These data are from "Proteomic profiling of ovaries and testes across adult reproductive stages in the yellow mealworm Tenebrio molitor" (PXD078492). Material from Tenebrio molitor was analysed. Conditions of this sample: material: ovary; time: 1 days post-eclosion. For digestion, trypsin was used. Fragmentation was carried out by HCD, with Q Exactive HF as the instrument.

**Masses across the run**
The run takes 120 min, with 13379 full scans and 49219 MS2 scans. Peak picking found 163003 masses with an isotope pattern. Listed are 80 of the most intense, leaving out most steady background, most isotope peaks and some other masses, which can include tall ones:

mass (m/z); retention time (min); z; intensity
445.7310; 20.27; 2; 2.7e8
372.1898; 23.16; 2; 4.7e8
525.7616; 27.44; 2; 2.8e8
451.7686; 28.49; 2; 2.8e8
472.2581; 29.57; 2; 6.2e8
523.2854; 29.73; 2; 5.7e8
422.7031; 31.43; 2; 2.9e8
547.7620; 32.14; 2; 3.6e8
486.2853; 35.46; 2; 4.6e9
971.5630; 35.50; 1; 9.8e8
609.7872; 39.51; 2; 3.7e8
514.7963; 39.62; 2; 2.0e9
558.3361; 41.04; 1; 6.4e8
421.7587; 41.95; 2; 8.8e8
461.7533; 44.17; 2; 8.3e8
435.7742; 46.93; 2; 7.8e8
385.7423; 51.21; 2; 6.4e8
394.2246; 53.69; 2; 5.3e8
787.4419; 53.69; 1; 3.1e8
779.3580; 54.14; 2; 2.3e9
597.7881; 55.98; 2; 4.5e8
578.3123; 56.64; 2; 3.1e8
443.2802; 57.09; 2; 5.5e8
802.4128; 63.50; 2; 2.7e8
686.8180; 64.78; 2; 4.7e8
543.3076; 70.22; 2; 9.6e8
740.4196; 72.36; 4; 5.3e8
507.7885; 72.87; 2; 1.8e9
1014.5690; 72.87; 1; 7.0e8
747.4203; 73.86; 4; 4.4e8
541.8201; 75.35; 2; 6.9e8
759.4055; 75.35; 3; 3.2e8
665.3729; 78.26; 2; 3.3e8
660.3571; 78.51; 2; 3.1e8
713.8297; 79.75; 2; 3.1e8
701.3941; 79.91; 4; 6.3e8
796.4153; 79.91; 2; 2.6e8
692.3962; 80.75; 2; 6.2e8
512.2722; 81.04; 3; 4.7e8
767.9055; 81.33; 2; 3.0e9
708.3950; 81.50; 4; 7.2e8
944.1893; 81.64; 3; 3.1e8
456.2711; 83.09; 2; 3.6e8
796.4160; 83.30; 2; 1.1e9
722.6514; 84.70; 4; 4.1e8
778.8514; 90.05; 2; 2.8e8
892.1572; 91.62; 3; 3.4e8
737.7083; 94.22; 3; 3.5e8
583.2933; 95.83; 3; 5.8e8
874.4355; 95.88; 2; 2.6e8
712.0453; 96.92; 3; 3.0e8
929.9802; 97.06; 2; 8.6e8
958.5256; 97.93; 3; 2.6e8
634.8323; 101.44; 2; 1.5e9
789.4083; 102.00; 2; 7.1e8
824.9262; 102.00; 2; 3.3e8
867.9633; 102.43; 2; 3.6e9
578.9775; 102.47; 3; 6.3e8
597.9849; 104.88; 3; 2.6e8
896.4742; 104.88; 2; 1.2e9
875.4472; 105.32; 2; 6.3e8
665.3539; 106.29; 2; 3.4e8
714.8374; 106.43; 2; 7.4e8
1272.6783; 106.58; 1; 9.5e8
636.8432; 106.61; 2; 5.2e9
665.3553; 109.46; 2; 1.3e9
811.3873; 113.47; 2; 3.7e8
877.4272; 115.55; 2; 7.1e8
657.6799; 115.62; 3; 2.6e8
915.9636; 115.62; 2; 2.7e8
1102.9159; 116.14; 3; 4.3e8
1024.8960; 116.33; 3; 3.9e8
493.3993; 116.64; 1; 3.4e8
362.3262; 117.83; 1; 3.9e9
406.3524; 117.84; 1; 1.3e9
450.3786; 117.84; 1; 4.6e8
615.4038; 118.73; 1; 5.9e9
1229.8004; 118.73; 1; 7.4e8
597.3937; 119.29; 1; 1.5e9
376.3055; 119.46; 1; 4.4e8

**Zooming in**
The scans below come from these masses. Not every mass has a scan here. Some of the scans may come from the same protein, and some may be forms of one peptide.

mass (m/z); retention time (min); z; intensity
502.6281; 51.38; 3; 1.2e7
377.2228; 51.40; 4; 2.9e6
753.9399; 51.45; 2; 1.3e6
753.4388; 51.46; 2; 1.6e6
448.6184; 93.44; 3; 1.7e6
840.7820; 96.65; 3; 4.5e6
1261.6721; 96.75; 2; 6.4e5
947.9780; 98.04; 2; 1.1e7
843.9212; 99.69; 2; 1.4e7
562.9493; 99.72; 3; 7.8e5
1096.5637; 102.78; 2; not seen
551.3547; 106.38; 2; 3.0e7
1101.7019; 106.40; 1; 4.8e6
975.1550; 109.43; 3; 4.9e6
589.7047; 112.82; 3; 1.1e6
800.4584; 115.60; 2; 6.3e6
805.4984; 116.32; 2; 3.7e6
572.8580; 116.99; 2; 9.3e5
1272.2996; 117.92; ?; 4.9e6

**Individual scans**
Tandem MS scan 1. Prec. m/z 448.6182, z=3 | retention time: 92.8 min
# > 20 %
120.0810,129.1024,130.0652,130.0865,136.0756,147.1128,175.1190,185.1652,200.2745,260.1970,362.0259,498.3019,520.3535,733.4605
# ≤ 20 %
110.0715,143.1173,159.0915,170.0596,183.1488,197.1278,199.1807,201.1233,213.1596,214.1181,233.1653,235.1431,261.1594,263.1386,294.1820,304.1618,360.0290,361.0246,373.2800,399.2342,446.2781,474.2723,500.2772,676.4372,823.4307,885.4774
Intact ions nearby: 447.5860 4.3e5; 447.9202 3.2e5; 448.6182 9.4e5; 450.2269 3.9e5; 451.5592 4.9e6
Identified fragments:
147.1128  y1 +K
260.1970  y2 +L
373.2800  y3 +L
520.3535  y4 +F
676.4372  y6 +GV
733.4605  y7 +G
498.3019  b5
129.1024  y1-H2O
130.0865  y1-NH3
214.1181  int. GGV
120.0810  imm(F)
Putative peptide: NKVVGLGGVFLLK
Est. probability: 95%
Protein: Protein Skeletor (GEV33_009495, A0A8J6HFP8)

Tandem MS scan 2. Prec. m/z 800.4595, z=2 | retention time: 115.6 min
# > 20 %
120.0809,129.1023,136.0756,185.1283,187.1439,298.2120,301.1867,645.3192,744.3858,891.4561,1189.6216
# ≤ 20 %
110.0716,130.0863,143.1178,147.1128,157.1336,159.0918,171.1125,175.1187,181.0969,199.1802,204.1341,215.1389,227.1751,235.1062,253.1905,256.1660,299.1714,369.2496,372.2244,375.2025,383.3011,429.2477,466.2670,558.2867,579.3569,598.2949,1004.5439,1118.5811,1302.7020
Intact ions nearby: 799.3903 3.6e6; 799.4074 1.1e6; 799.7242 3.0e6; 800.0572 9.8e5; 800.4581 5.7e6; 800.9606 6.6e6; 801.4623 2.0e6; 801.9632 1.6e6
Identified fragments:
147.1128  y1 +K
204.1341  y2 +G
301.1867  y3 +P
372.2244  y4 +A
429.2477  y5 +G
558.2867  y6 +E
645.3192  y7 +S
744.3858  y8 +V
891.4561  y9 +F
1004.5439  y10 +L
1118.5811  y11 +N
1189.6216  y12 +A
1302.7020  y13 +L
185.1283  b2 +LA
298.2120  b3 +L
129.1023  y1-H2O
130.0863  y1-NH3
157.1336  a2
199.1802  int. LL-CO
227.1751  int. LL
299.1714  int. LAN
369.2496  int. ALLA
375.2025  int. NLF
120.0809  imm(F)
Putative peptide: LALLANLFVSEGAPGK
Est. probability: 99%
Protein: Protein Skeletor (GEV33_009495, A0A8J6HFP8)

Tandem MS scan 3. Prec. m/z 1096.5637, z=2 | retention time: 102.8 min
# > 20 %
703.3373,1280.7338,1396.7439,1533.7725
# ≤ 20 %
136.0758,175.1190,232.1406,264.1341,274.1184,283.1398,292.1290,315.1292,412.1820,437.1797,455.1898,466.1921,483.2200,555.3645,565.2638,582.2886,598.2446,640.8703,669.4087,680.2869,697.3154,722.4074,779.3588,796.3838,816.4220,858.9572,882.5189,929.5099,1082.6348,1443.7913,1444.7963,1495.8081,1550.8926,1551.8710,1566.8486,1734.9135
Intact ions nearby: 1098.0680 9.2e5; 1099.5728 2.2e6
Identified fragments:
175.1190  y1 +R
703.3373  y6
816.4220  y7 +L
929.5099  y8 +I
1396.7439  y12
1495.8081  y13 +V
1566.8486  y14 +A
697.3154  b7
796.3838  b8 +V
680.2869  b7-NH3
779.3588  b8-NH3
283.1398  int. PAN
315.1292  int. ANE
412.1820  int. PANE
483.2200  int. PANEA
582.2886  int. PANEAV
Putative peptide: VDPANEAVPIQEILPNSETR
Est. probability: 90%
Protein: Protein Skeletor (GEV33_009495, A0A8J6HFP8)

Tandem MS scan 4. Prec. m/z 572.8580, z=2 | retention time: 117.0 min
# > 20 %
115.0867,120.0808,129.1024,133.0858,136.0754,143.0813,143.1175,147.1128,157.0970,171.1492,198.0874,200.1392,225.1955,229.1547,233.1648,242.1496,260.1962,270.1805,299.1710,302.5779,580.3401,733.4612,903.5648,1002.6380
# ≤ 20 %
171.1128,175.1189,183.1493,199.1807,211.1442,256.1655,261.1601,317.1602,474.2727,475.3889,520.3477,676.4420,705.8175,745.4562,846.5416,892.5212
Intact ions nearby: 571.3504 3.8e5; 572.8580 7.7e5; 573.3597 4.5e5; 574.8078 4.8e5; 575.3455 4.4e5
Against scan 1, the neutral mass is about 199.13 Da lighter. The peaks in common include scan 1's y1, y2, y4, y6 and y7. Moved by the same mass: scan 1's b5 to 299.1710 (b3 here).
Identified fragments:
147.1128  y1 +K
260.1962  y2 +L
520.3477  y4 +FL
676.4420  y6 +GV
733.4612  y7 +G
846.5416  y8 +L
903.5648  y9 +G
1002.6380  y10 +V
143.0813  b1 +[+43.0058]-V
242.1496  b2 +V
299.1710  b3 +G
129.1024  y1-H2O
115.0867  a1
143.1175  int. GL-CO
157.0970  int. VG
171.1128  int. GL
233.1648  int. FL-CO
261.1601  int. FL
270.1805  int. VGL
120.0808  imm(F)
Putative peptide: [+43.0058]-VVGLGGVFLLK
Est. probability: 85%
Also possible: other (15%)
Protein: Protein Skeletor (GEV33_009495, A0A8J6HFP8)

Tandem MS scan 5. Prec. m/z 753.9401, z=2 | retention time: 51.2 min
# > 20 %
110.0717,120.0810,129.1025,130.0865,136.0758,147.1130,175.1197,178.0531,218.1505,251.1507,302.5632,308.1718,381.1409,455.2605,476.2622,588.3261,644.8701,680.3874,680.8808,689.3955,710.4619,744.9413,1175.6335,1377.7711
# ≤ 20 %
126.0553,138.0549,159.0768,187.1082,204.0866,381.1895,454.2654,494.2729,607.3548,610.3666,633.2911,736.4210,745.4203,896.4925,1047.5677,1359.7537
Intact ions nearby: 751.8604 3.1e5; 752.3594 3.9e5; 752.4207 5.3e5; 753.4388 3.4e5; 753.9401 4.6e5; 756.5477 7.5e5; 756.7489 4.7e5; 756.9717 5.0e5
Identified fragments:
147.1130  y1 +K
218.1505  y2 +A
1377.7711  y12
689.3955  y12++
454.2654  b4
610.3666  b5 +R
1175.6335  b10
588.3261  b10++
644.8701  b11++ +L
1359.7537  b12 +A
680.3874  b12++
129.1025  y1-H2O
130.0865  y1-NH3
680.8808  y12-NH3++
Putative peptide: KPLDRPPLEELAK selected as M+1
Est. probability: 99%
Protein: Protein Skeletor (GEV33_009495, A0A8J6HFP8)

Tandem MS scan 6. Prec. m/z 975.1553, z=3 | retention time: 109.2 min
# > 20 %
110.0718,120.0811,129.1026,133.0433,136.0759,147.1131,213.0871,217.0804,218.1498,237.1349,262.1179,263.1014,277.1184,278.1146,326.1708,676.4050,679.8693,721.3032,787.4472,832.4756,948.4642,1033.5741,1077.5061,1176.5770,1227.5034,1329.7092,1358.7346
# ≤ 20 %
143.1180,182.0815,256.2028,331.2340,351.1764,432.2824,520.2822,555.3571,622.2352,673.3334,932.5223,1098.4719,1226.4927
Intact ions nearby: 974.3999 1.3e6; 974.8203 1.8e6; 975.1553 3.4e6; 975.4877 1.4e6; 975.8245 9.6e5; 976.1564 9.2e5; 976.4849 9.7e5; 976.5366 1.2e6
Identified fragments:
147.1131  y1 +K
218.1498  y2 +A
331.2340  y3 +L
432.2824  y4 +T
676.4050  y6 +PF
932.5223  y8 +QQ
1033.5741  y9 +T
1358.7346  y12 +PDL
679.8693  y12++
217.0804  b2 +SE
622.2352  b5 +FEE
721.3032  b6 +V
948.4642  b8 +KV
1077.5061  b9 +E
1176.5770  b10 +V
129.1026  y1-H2O
213.0871  int. PD
277.1184  int. EF
326.1708  int. PDL
120.0811  imm(F)
133.0433  imm(C(cam))
Putative peptide: SEFEEVKVEVVEC[+57.0215]PDLTQQPFTLAK selected as M+1
Est. probability: 99%
Protein: Protein Skeletor (GEV33_009495, A0A8J6HFP8)

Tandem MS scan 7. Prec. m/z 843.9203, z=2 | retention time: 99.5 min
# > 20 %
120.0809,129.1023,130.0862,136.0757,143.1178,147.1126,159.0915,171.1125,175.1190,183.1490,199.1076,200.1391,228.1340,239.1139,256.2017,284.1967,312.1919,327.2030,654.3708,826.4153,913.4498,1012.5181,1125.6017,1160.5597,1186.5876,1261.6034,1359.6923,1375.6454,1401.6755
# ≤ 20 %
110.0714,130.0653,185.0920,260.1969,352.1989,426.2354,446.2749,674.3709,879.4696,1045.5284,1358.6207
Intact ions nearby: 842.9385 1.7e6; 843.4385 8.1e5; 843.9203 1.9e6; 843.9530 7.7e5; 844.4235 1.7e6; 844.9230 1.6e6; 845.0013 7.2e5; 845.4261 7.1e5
Identified fragments:
147.1126  y1 +K
260.1969  y2 +L
446.2749  y3 +W
1045.5284  y8
1160.5597  y9 +D
1261.6034  y10 +T
1375.6454  y11 +N
199.1076  b2 +TP
312.1919  b3 +I
426.2354  b4 +N
129.1023  y1-H2O
130.0862  y1-NH3
1358.6207  y11-NH3
171.1125  a2
284.1967  a3
159.0915  imm(W)
Putative peptide: TPINTDEELNNWLK
Est. probability: 99%
Protein: Protein Skeletor (GEV33_009495, A0A8J6HFP8)

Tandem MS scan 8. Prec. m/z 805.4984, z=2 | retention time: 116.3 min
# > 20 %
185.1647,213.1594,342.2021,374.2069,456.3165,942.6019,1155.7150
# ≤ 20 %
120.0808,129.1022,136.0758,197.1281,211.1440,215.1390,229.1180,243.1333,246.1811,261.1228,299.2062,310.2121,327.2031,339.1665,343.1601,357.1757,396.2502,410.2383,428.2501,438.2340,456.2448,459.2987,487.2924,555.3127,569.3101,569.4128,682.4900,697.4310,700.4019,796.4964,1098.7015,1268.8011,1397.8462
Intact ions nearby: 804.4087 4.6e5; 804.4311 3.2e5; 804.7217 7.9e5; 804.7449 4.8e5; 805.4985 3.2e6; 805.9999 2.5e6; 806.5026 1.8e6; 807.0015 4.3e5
Identified fragments:
246.1811  y2 +VK
456.3165  y4 +PL
569.4128  y5 +L
682.4900  y6 +L
942.6019  y8 +PY
1098.7015  y10 +GV
1155.7150  y11 +G
1268.8011  y12 +I
1397.8462  y13 +E
213.1594  b2 +LV
342.2021  b3 +E
129.1022  y1-H2O
185.1647  a2
796.4964  p-H2O++
197.1281  int. VP
211.1440  int. LP
215.1390  int. EI-CO
229.1180  int. VE
243.1333  int. EI
261.1228  int. PY
310.2121  int. PLV
327.2031  int. IGGV
357.1757  int. EIGG
374.2069  int. PYL
487.2924  int. PYLL
697.4310  int. PYLLPL
136.0758  imm(Y)
Putative peptide: LVEIGGVPYLLPLVK
Est. probability: 99%
Protein: Protein Skeletor (GEV33_009495, A0A8J6HFP8)

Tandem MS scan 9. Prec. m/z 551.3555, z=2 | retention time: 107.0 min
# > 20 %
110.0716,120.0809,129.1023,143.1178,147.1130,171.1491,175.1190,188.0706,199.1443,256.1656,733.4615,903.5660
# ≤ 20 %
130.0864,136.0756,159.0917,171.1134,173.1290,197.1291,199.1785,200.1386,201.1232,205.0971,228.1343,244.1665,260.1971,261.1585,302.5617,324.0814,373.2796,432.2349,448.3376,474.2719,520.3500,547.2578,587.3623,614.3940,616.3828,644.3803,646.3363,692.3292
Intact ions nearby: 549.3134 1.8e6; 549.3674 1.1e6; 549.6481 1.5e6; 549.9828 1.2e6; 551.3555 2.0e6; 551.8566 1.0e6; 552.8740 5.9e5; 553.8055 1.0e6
Compared with scan 4, the neutral mass is about 43.00 Da lighter. Shared peaks include scan 4's y1, y2, y4, y7 and y9. Shifted by that mass: that scan's b2 to 199.1443, b3 to 256.1656.
Identified fragments:
147.1130  y1 +K
260.1971  y2 +L
373.2796  y3 +L
520.3500  y4 +F
733.4615  y7 +GGV
903.5660  y9 +GL
199.1443  b2 +VV
256.1656  b3 +G
129.1023  y1-H2O
130.0864  y1-NH3
171.1491  a2
143.1178  int. GL-CO
171.1134  int. GL
228.1343  int. GLG
261.1585  int. FL
120.0809  imm(F)
Putative peptide: VVGLGGVFLLK
Est. probability: 99%
Protein: Protein Skeletor (GEV33_009495, A0A8J6HFP8)

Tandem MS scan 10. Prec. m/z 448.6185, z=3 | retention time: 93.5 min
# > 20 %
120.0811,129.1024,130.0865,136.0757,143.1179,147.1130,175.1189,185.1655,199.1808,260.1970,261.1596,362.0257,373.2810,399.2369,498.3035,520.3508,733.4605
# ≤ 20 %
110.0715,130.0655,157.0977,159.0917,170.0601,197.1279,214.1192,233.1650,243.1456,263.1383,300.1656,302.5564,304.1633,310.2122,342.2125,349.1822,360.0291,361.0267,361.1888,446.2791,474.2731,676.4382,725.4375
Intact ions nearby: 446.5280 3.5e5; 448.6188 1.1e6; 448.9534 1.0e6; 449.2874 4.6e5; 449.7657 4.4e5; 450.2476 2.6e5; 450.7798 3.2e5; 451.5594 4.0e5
The same precursor as scan 1. The peaks in common include that scan's b5, y1, y2, y3, y4, y6 and y7.
Identified fragments:
147.1130  y1 +K
260.1970  y2 +L
373.2810  y3 +L
520.3508  y4 +F
310.2122  y5++ +V
676.4382  y6 +G
733.4605  y7 +G
243.1456  b2 +NK
342.2125  b3 +V
498.3035  b5 +VG
725.4375  b8 +LGG
129.1024  y1-H2O
130.0865  y1-NH3
157.0977  int. VG
214.1192  int. GGV
233.1650  int. FL-CO
261.1596  int. FL
304.1633  int. GVF
361.1888  int. GGVF
120.0811  imm(F)
Putative peptide: NKVVGLGGVFLLK
Est. probability: 99%
Protein: Protein Skeletor (GEV33_009495, A0A8J6HFP8)

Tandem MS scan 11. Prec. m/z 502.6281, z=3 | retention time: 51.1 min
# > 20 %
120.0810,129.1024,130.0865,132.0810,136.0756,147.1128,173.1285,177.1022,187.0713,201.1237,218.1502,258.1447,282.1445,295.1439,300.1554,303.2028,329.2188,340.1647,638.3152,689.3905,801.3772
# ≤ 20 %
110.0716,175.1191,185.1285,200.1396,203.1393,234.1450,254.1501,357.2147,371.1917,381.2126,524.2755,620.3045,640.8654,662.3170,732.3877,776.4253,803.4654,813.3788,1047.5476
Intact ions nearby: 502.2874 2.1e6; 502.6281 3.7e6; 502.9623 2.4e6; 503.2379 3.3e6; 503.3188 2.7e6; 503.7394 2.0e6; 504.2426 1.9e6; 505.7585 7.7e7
Identified fragments:
147.1128  y1 +K
218.1502  y2 +A
640.8654  y11++
689.3905  y12++ +P
129.1024  y1-H2O
130.0865  y1-NH3
200.1396  y2-H2O
201.1237  y2-NH3
Putative peptide: KPLDRPPLEELAK
Est. probability: 90%
Protein: Protein Skeletor (GEV33_009495, A0A8J6HFP8)

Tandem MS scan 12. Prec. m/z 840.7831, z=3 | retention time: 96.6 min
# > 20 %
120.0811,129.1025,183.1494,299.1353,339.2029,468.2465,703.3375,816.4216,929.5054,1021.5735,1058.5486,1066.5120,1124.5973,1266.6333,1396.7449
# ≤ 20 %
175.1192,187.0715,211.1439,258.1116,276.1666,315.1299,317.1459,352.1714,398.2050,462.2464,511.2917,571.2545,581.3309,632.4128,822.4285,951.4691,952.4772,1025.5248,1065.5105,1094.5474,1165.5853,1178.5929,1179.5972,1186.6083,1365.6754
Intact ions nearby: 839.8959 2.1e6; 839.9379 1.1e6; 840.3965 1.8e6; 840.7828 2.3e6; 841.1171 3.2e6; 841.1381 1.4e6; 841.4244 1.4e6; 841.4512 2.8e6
Relative to scan 3, this peptide measures about 328.21 Da heavier. Shared peaks include that scan's y1, y6, y7, y8 and y12. Shifted by that mass: scan 3's b7 to 1025.5248 (b10 here), b8 to 1124.5973 (b11 here).
Identified fragments:
175.1192  y1 +R
276.1666  y2 +T
703.3375  y6
352.1714  y6++
816.4216  y7 +L
929.5054  y8 +I
1058.5486  y9 +E
1186.6083  y10 +Q
1396.7449  y12 +PI
1025.5248  b10
1124.5973  b11 +V
299.1353  int. PNS
339.2029  int. PIQ
468.2465  int. PIQE
581.3309  int. PIQEI
Putative peptide: ISKVDPANEAVPIQEILPNSETR
Est. probability: 90%
Protein: Protein Skeletor (GEV33_009495, A0A8J6HFP8)
Probable co-eluting peptide: GEQGELNEFNVWTR, charge 2, m/z 839.90; its peaks: b2 187.0715, b3 315.1299, y3 462.2464, y6 822.4285, y7 951.4691, y8 1065.5105, y9 1178.5929

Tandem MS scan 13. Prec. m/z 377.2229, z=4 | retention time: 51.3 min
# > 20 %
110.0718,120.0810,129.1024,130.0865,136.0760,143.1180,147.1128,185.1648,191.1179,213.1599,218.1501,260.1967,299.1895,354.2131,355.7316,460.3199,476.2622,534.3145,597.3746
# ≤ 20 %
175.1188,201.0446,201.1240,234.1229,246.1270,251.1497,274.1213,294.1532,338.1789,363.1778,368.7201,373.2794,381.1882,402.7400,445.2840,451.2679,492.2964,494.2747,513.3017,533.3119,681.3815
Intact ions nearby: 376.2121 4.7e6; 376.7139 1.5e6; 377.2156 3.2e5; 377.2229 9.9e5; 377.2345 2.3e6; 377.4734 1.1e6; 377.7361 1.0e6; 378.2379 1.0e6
Identified fragments:
147.1128  y1 +K
218.1501  y2 +A
354.2131  b6++
402.7400  b7++ +P
129.1024  y1-H2O
130.0865  y1-NH3
201.1240  y2-NH3
Putative peptide: KPLDRPPLEELAK
Est. probability: 90%
Protein: Protein Skeletor (GEV33_009495, A0A8J6HFP8)

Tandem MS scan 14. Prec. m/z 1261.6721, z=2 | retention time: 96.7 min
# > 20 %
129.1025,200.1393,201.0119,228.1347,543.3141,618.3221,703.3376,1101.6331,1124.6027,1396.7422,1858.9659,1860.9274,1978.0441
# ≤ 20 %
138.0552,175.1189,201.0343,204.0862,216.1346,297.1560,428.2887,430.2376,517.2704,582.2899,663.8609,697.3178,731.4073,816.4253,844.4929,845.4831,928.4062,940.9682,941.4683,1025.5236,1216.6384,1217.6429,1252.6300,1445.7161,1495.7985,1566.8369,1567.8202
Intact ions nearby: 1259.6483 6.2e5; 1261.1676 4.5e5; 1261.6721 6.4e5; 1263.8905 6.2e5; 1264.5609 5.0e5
Identified fragments:
175.1189  y1 +R
703.3376  y6
816.4253  y7 +L
1396.7422  y12
1495.7985  y13 +V
1566.8369  y14 +A
1978.0441  y18
428.2887  b4
543.3141  b5 +D
1025.5236  b10
1124.6027  b11 +V
582.2899  int. PANEAV
Putative peptide: ISKVDPANEAVPIQEILPNSETR selected as M+2
Est. probability: 90%
Protein: Protein Skeletor (GEV33_009495, A0A8J6HFP8)

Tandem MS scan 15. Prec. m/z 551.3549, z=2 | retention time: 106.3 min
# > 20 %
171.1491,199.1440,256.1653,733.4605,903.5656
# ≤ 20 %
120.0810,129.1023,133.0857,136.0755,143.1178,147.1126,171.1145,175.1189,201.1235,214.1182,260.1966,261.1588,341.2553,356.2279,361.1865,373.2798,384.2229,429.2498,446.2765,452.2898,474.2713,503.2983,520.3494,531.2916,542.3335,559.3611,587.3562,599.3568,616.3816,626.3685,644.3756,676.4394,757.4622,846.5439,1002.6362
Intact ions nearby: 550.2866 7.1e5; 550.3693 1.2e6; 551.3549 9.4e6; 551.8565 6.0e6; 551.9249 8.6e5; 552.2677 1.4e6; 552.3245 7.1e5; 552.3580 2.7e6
Same precursor as scan 9. Recurring here: that scan's b2, b3, y1, y2, y3, y4, y7 and y9.
Identified fragments:
147.1126  y1 +K
260.1966  y2 +L
373.2798  y3 +L
520.3494  y4 +F
676.4394  y6 +GV
733.4605  y7 +G
846.5439  y8 +L
903.5656  y9 +G
452.2898  y9++
1002.6362  y10 +V
199.1440  b2 +VV
256.1653  b3 +G
129.1023  y1-H2O
171.1491  a2
143.1178  int. GL-CO
171.1145  int. GL
214.1182  int. GGV
261.1588  int. FL
361.1865  int. GGVF
120.0810  imm(F)
Putative peptide: VVGLGGVFLLK
Est. probability: 99%
Protein: Protein Skeletor (GEV33_009495, A0A8J6HFP8)

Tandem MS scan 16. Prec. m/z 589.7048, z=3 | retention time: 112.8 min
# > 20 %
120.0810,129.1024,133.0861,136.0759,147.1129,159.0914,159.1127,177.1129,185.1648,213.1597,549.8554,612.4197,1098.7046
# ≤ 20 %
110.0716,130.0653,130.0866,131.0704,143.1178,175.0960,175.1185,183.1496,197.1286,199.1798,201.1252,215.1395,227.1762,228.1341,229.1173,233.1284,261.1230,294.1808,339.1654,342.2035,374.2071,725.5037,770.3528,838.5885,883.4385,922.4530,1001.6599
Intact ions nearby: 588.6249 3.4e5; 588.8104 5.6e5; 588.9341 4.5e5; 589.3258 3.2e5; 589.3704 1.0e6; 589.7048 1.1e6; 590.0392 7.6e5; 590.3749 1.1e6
Identified fragments:
175.1185  y1 +R
612.4197  y5
725.5037  y6 +L
838.5885  y7 +L
1001.6599  y8 +Y
1098.7046  y9 +P
549.8554  y9++
213.1597  b2 +LV
342.2035  b3 +E
185.1648  a2
228.1341  int. IGG
374.2071  int. PYL
136.0759  imm(Y)
Putative peptide: LVEIGGVPYLLPLVKR selected as M+1
Est. probability: 99%
Protein: Protein Skeletor (GEV33_009495, A0A8J6HFP8)

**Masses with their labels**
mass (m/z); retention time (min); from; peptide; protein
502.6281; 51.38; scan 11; KPLDRPPLEELAK; Protein Skeletor (A0A8J6HFP8)
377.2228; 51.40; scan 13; KPLDRPPLEELAK; Protein Skeletor (A0A8J6HFP8)
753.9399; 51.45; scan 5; KPLDRPPLEELAK selected as M+1; Protein Skeletor (A0A8J6HFP8)
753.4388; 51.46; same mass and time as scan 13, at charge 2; KPLDRPPLEELAK; Protein Skeletor (A0A8J6HFP8)
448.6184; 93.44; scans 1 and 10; NKVVGLGGVFLLK; Protein Skeletor (A0A8J6HFP8)
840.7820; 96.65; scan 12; ISKVDPANEAVPIQEILPNSETR; Protein Skeletor (A0A8J6HFP8)
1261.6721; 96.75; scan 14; ISKVDPANEAVPIQEILPNSETR selected as M+2; Protein Skeletor (A0A8J6HFP8)
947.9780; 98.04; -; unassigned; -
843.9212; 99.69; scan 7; TPINTDEELNNWLK; Protein Skeletor (A0A8J6HFP8)
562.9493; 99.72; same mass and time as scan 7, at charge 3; TPINTDEELNNWLK; Protein Skeletor (A0A8J6HFP8)
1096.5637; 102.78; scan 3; VDPANEAVPIQEILPNSETR; Protein Skeletor (A0A8J6HFP8)
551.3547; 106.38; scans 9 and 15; VVGLGGVFLLK; Protein Skeletor (A0A8J6HFP8)
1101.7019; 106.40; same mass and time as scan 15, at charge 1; VVGLGGVFLLK; Protein Skeletor (A0A8J6HFP8)
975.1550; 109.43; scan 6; SEFEEVKVEVVEC[+57.0215]PDLTQQPFTLAK selected as M+1; Protein Skeletor (A0A8J6HFP8)
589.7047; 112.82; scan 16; LVEIGGVPYLLPLVKR selected as M+1; Protein Skeletor (A0A8J6HFP8)
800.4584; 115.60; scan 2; LALLANLFVSEGAPGK; Protein Skeletor (A0A8J6HFP8)
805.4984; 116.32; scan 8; LVEIGGVPYLLPLVK; Protein Skeletor (A0A8J6HFP8)
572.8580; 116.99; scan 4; [+43.0058]-VVGLGGVFLLK; Protein Skeletor (A0A8J6HFP8)
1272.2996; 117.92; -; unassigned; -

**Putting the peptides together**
- Scans 1, 2, 3, 4, 5, 6, 7, 8, 9, 10, 11, 12, 13, 14, 15 and 16: 10 peptides of Protein Skeletor (GEV33_009495, A0A8J6HFP8). These scans cover residues 1981-1993, 2001-2025, 2034-2049, 2103-2141, 2170-2182 and 2197-2210 of its 2841 residues.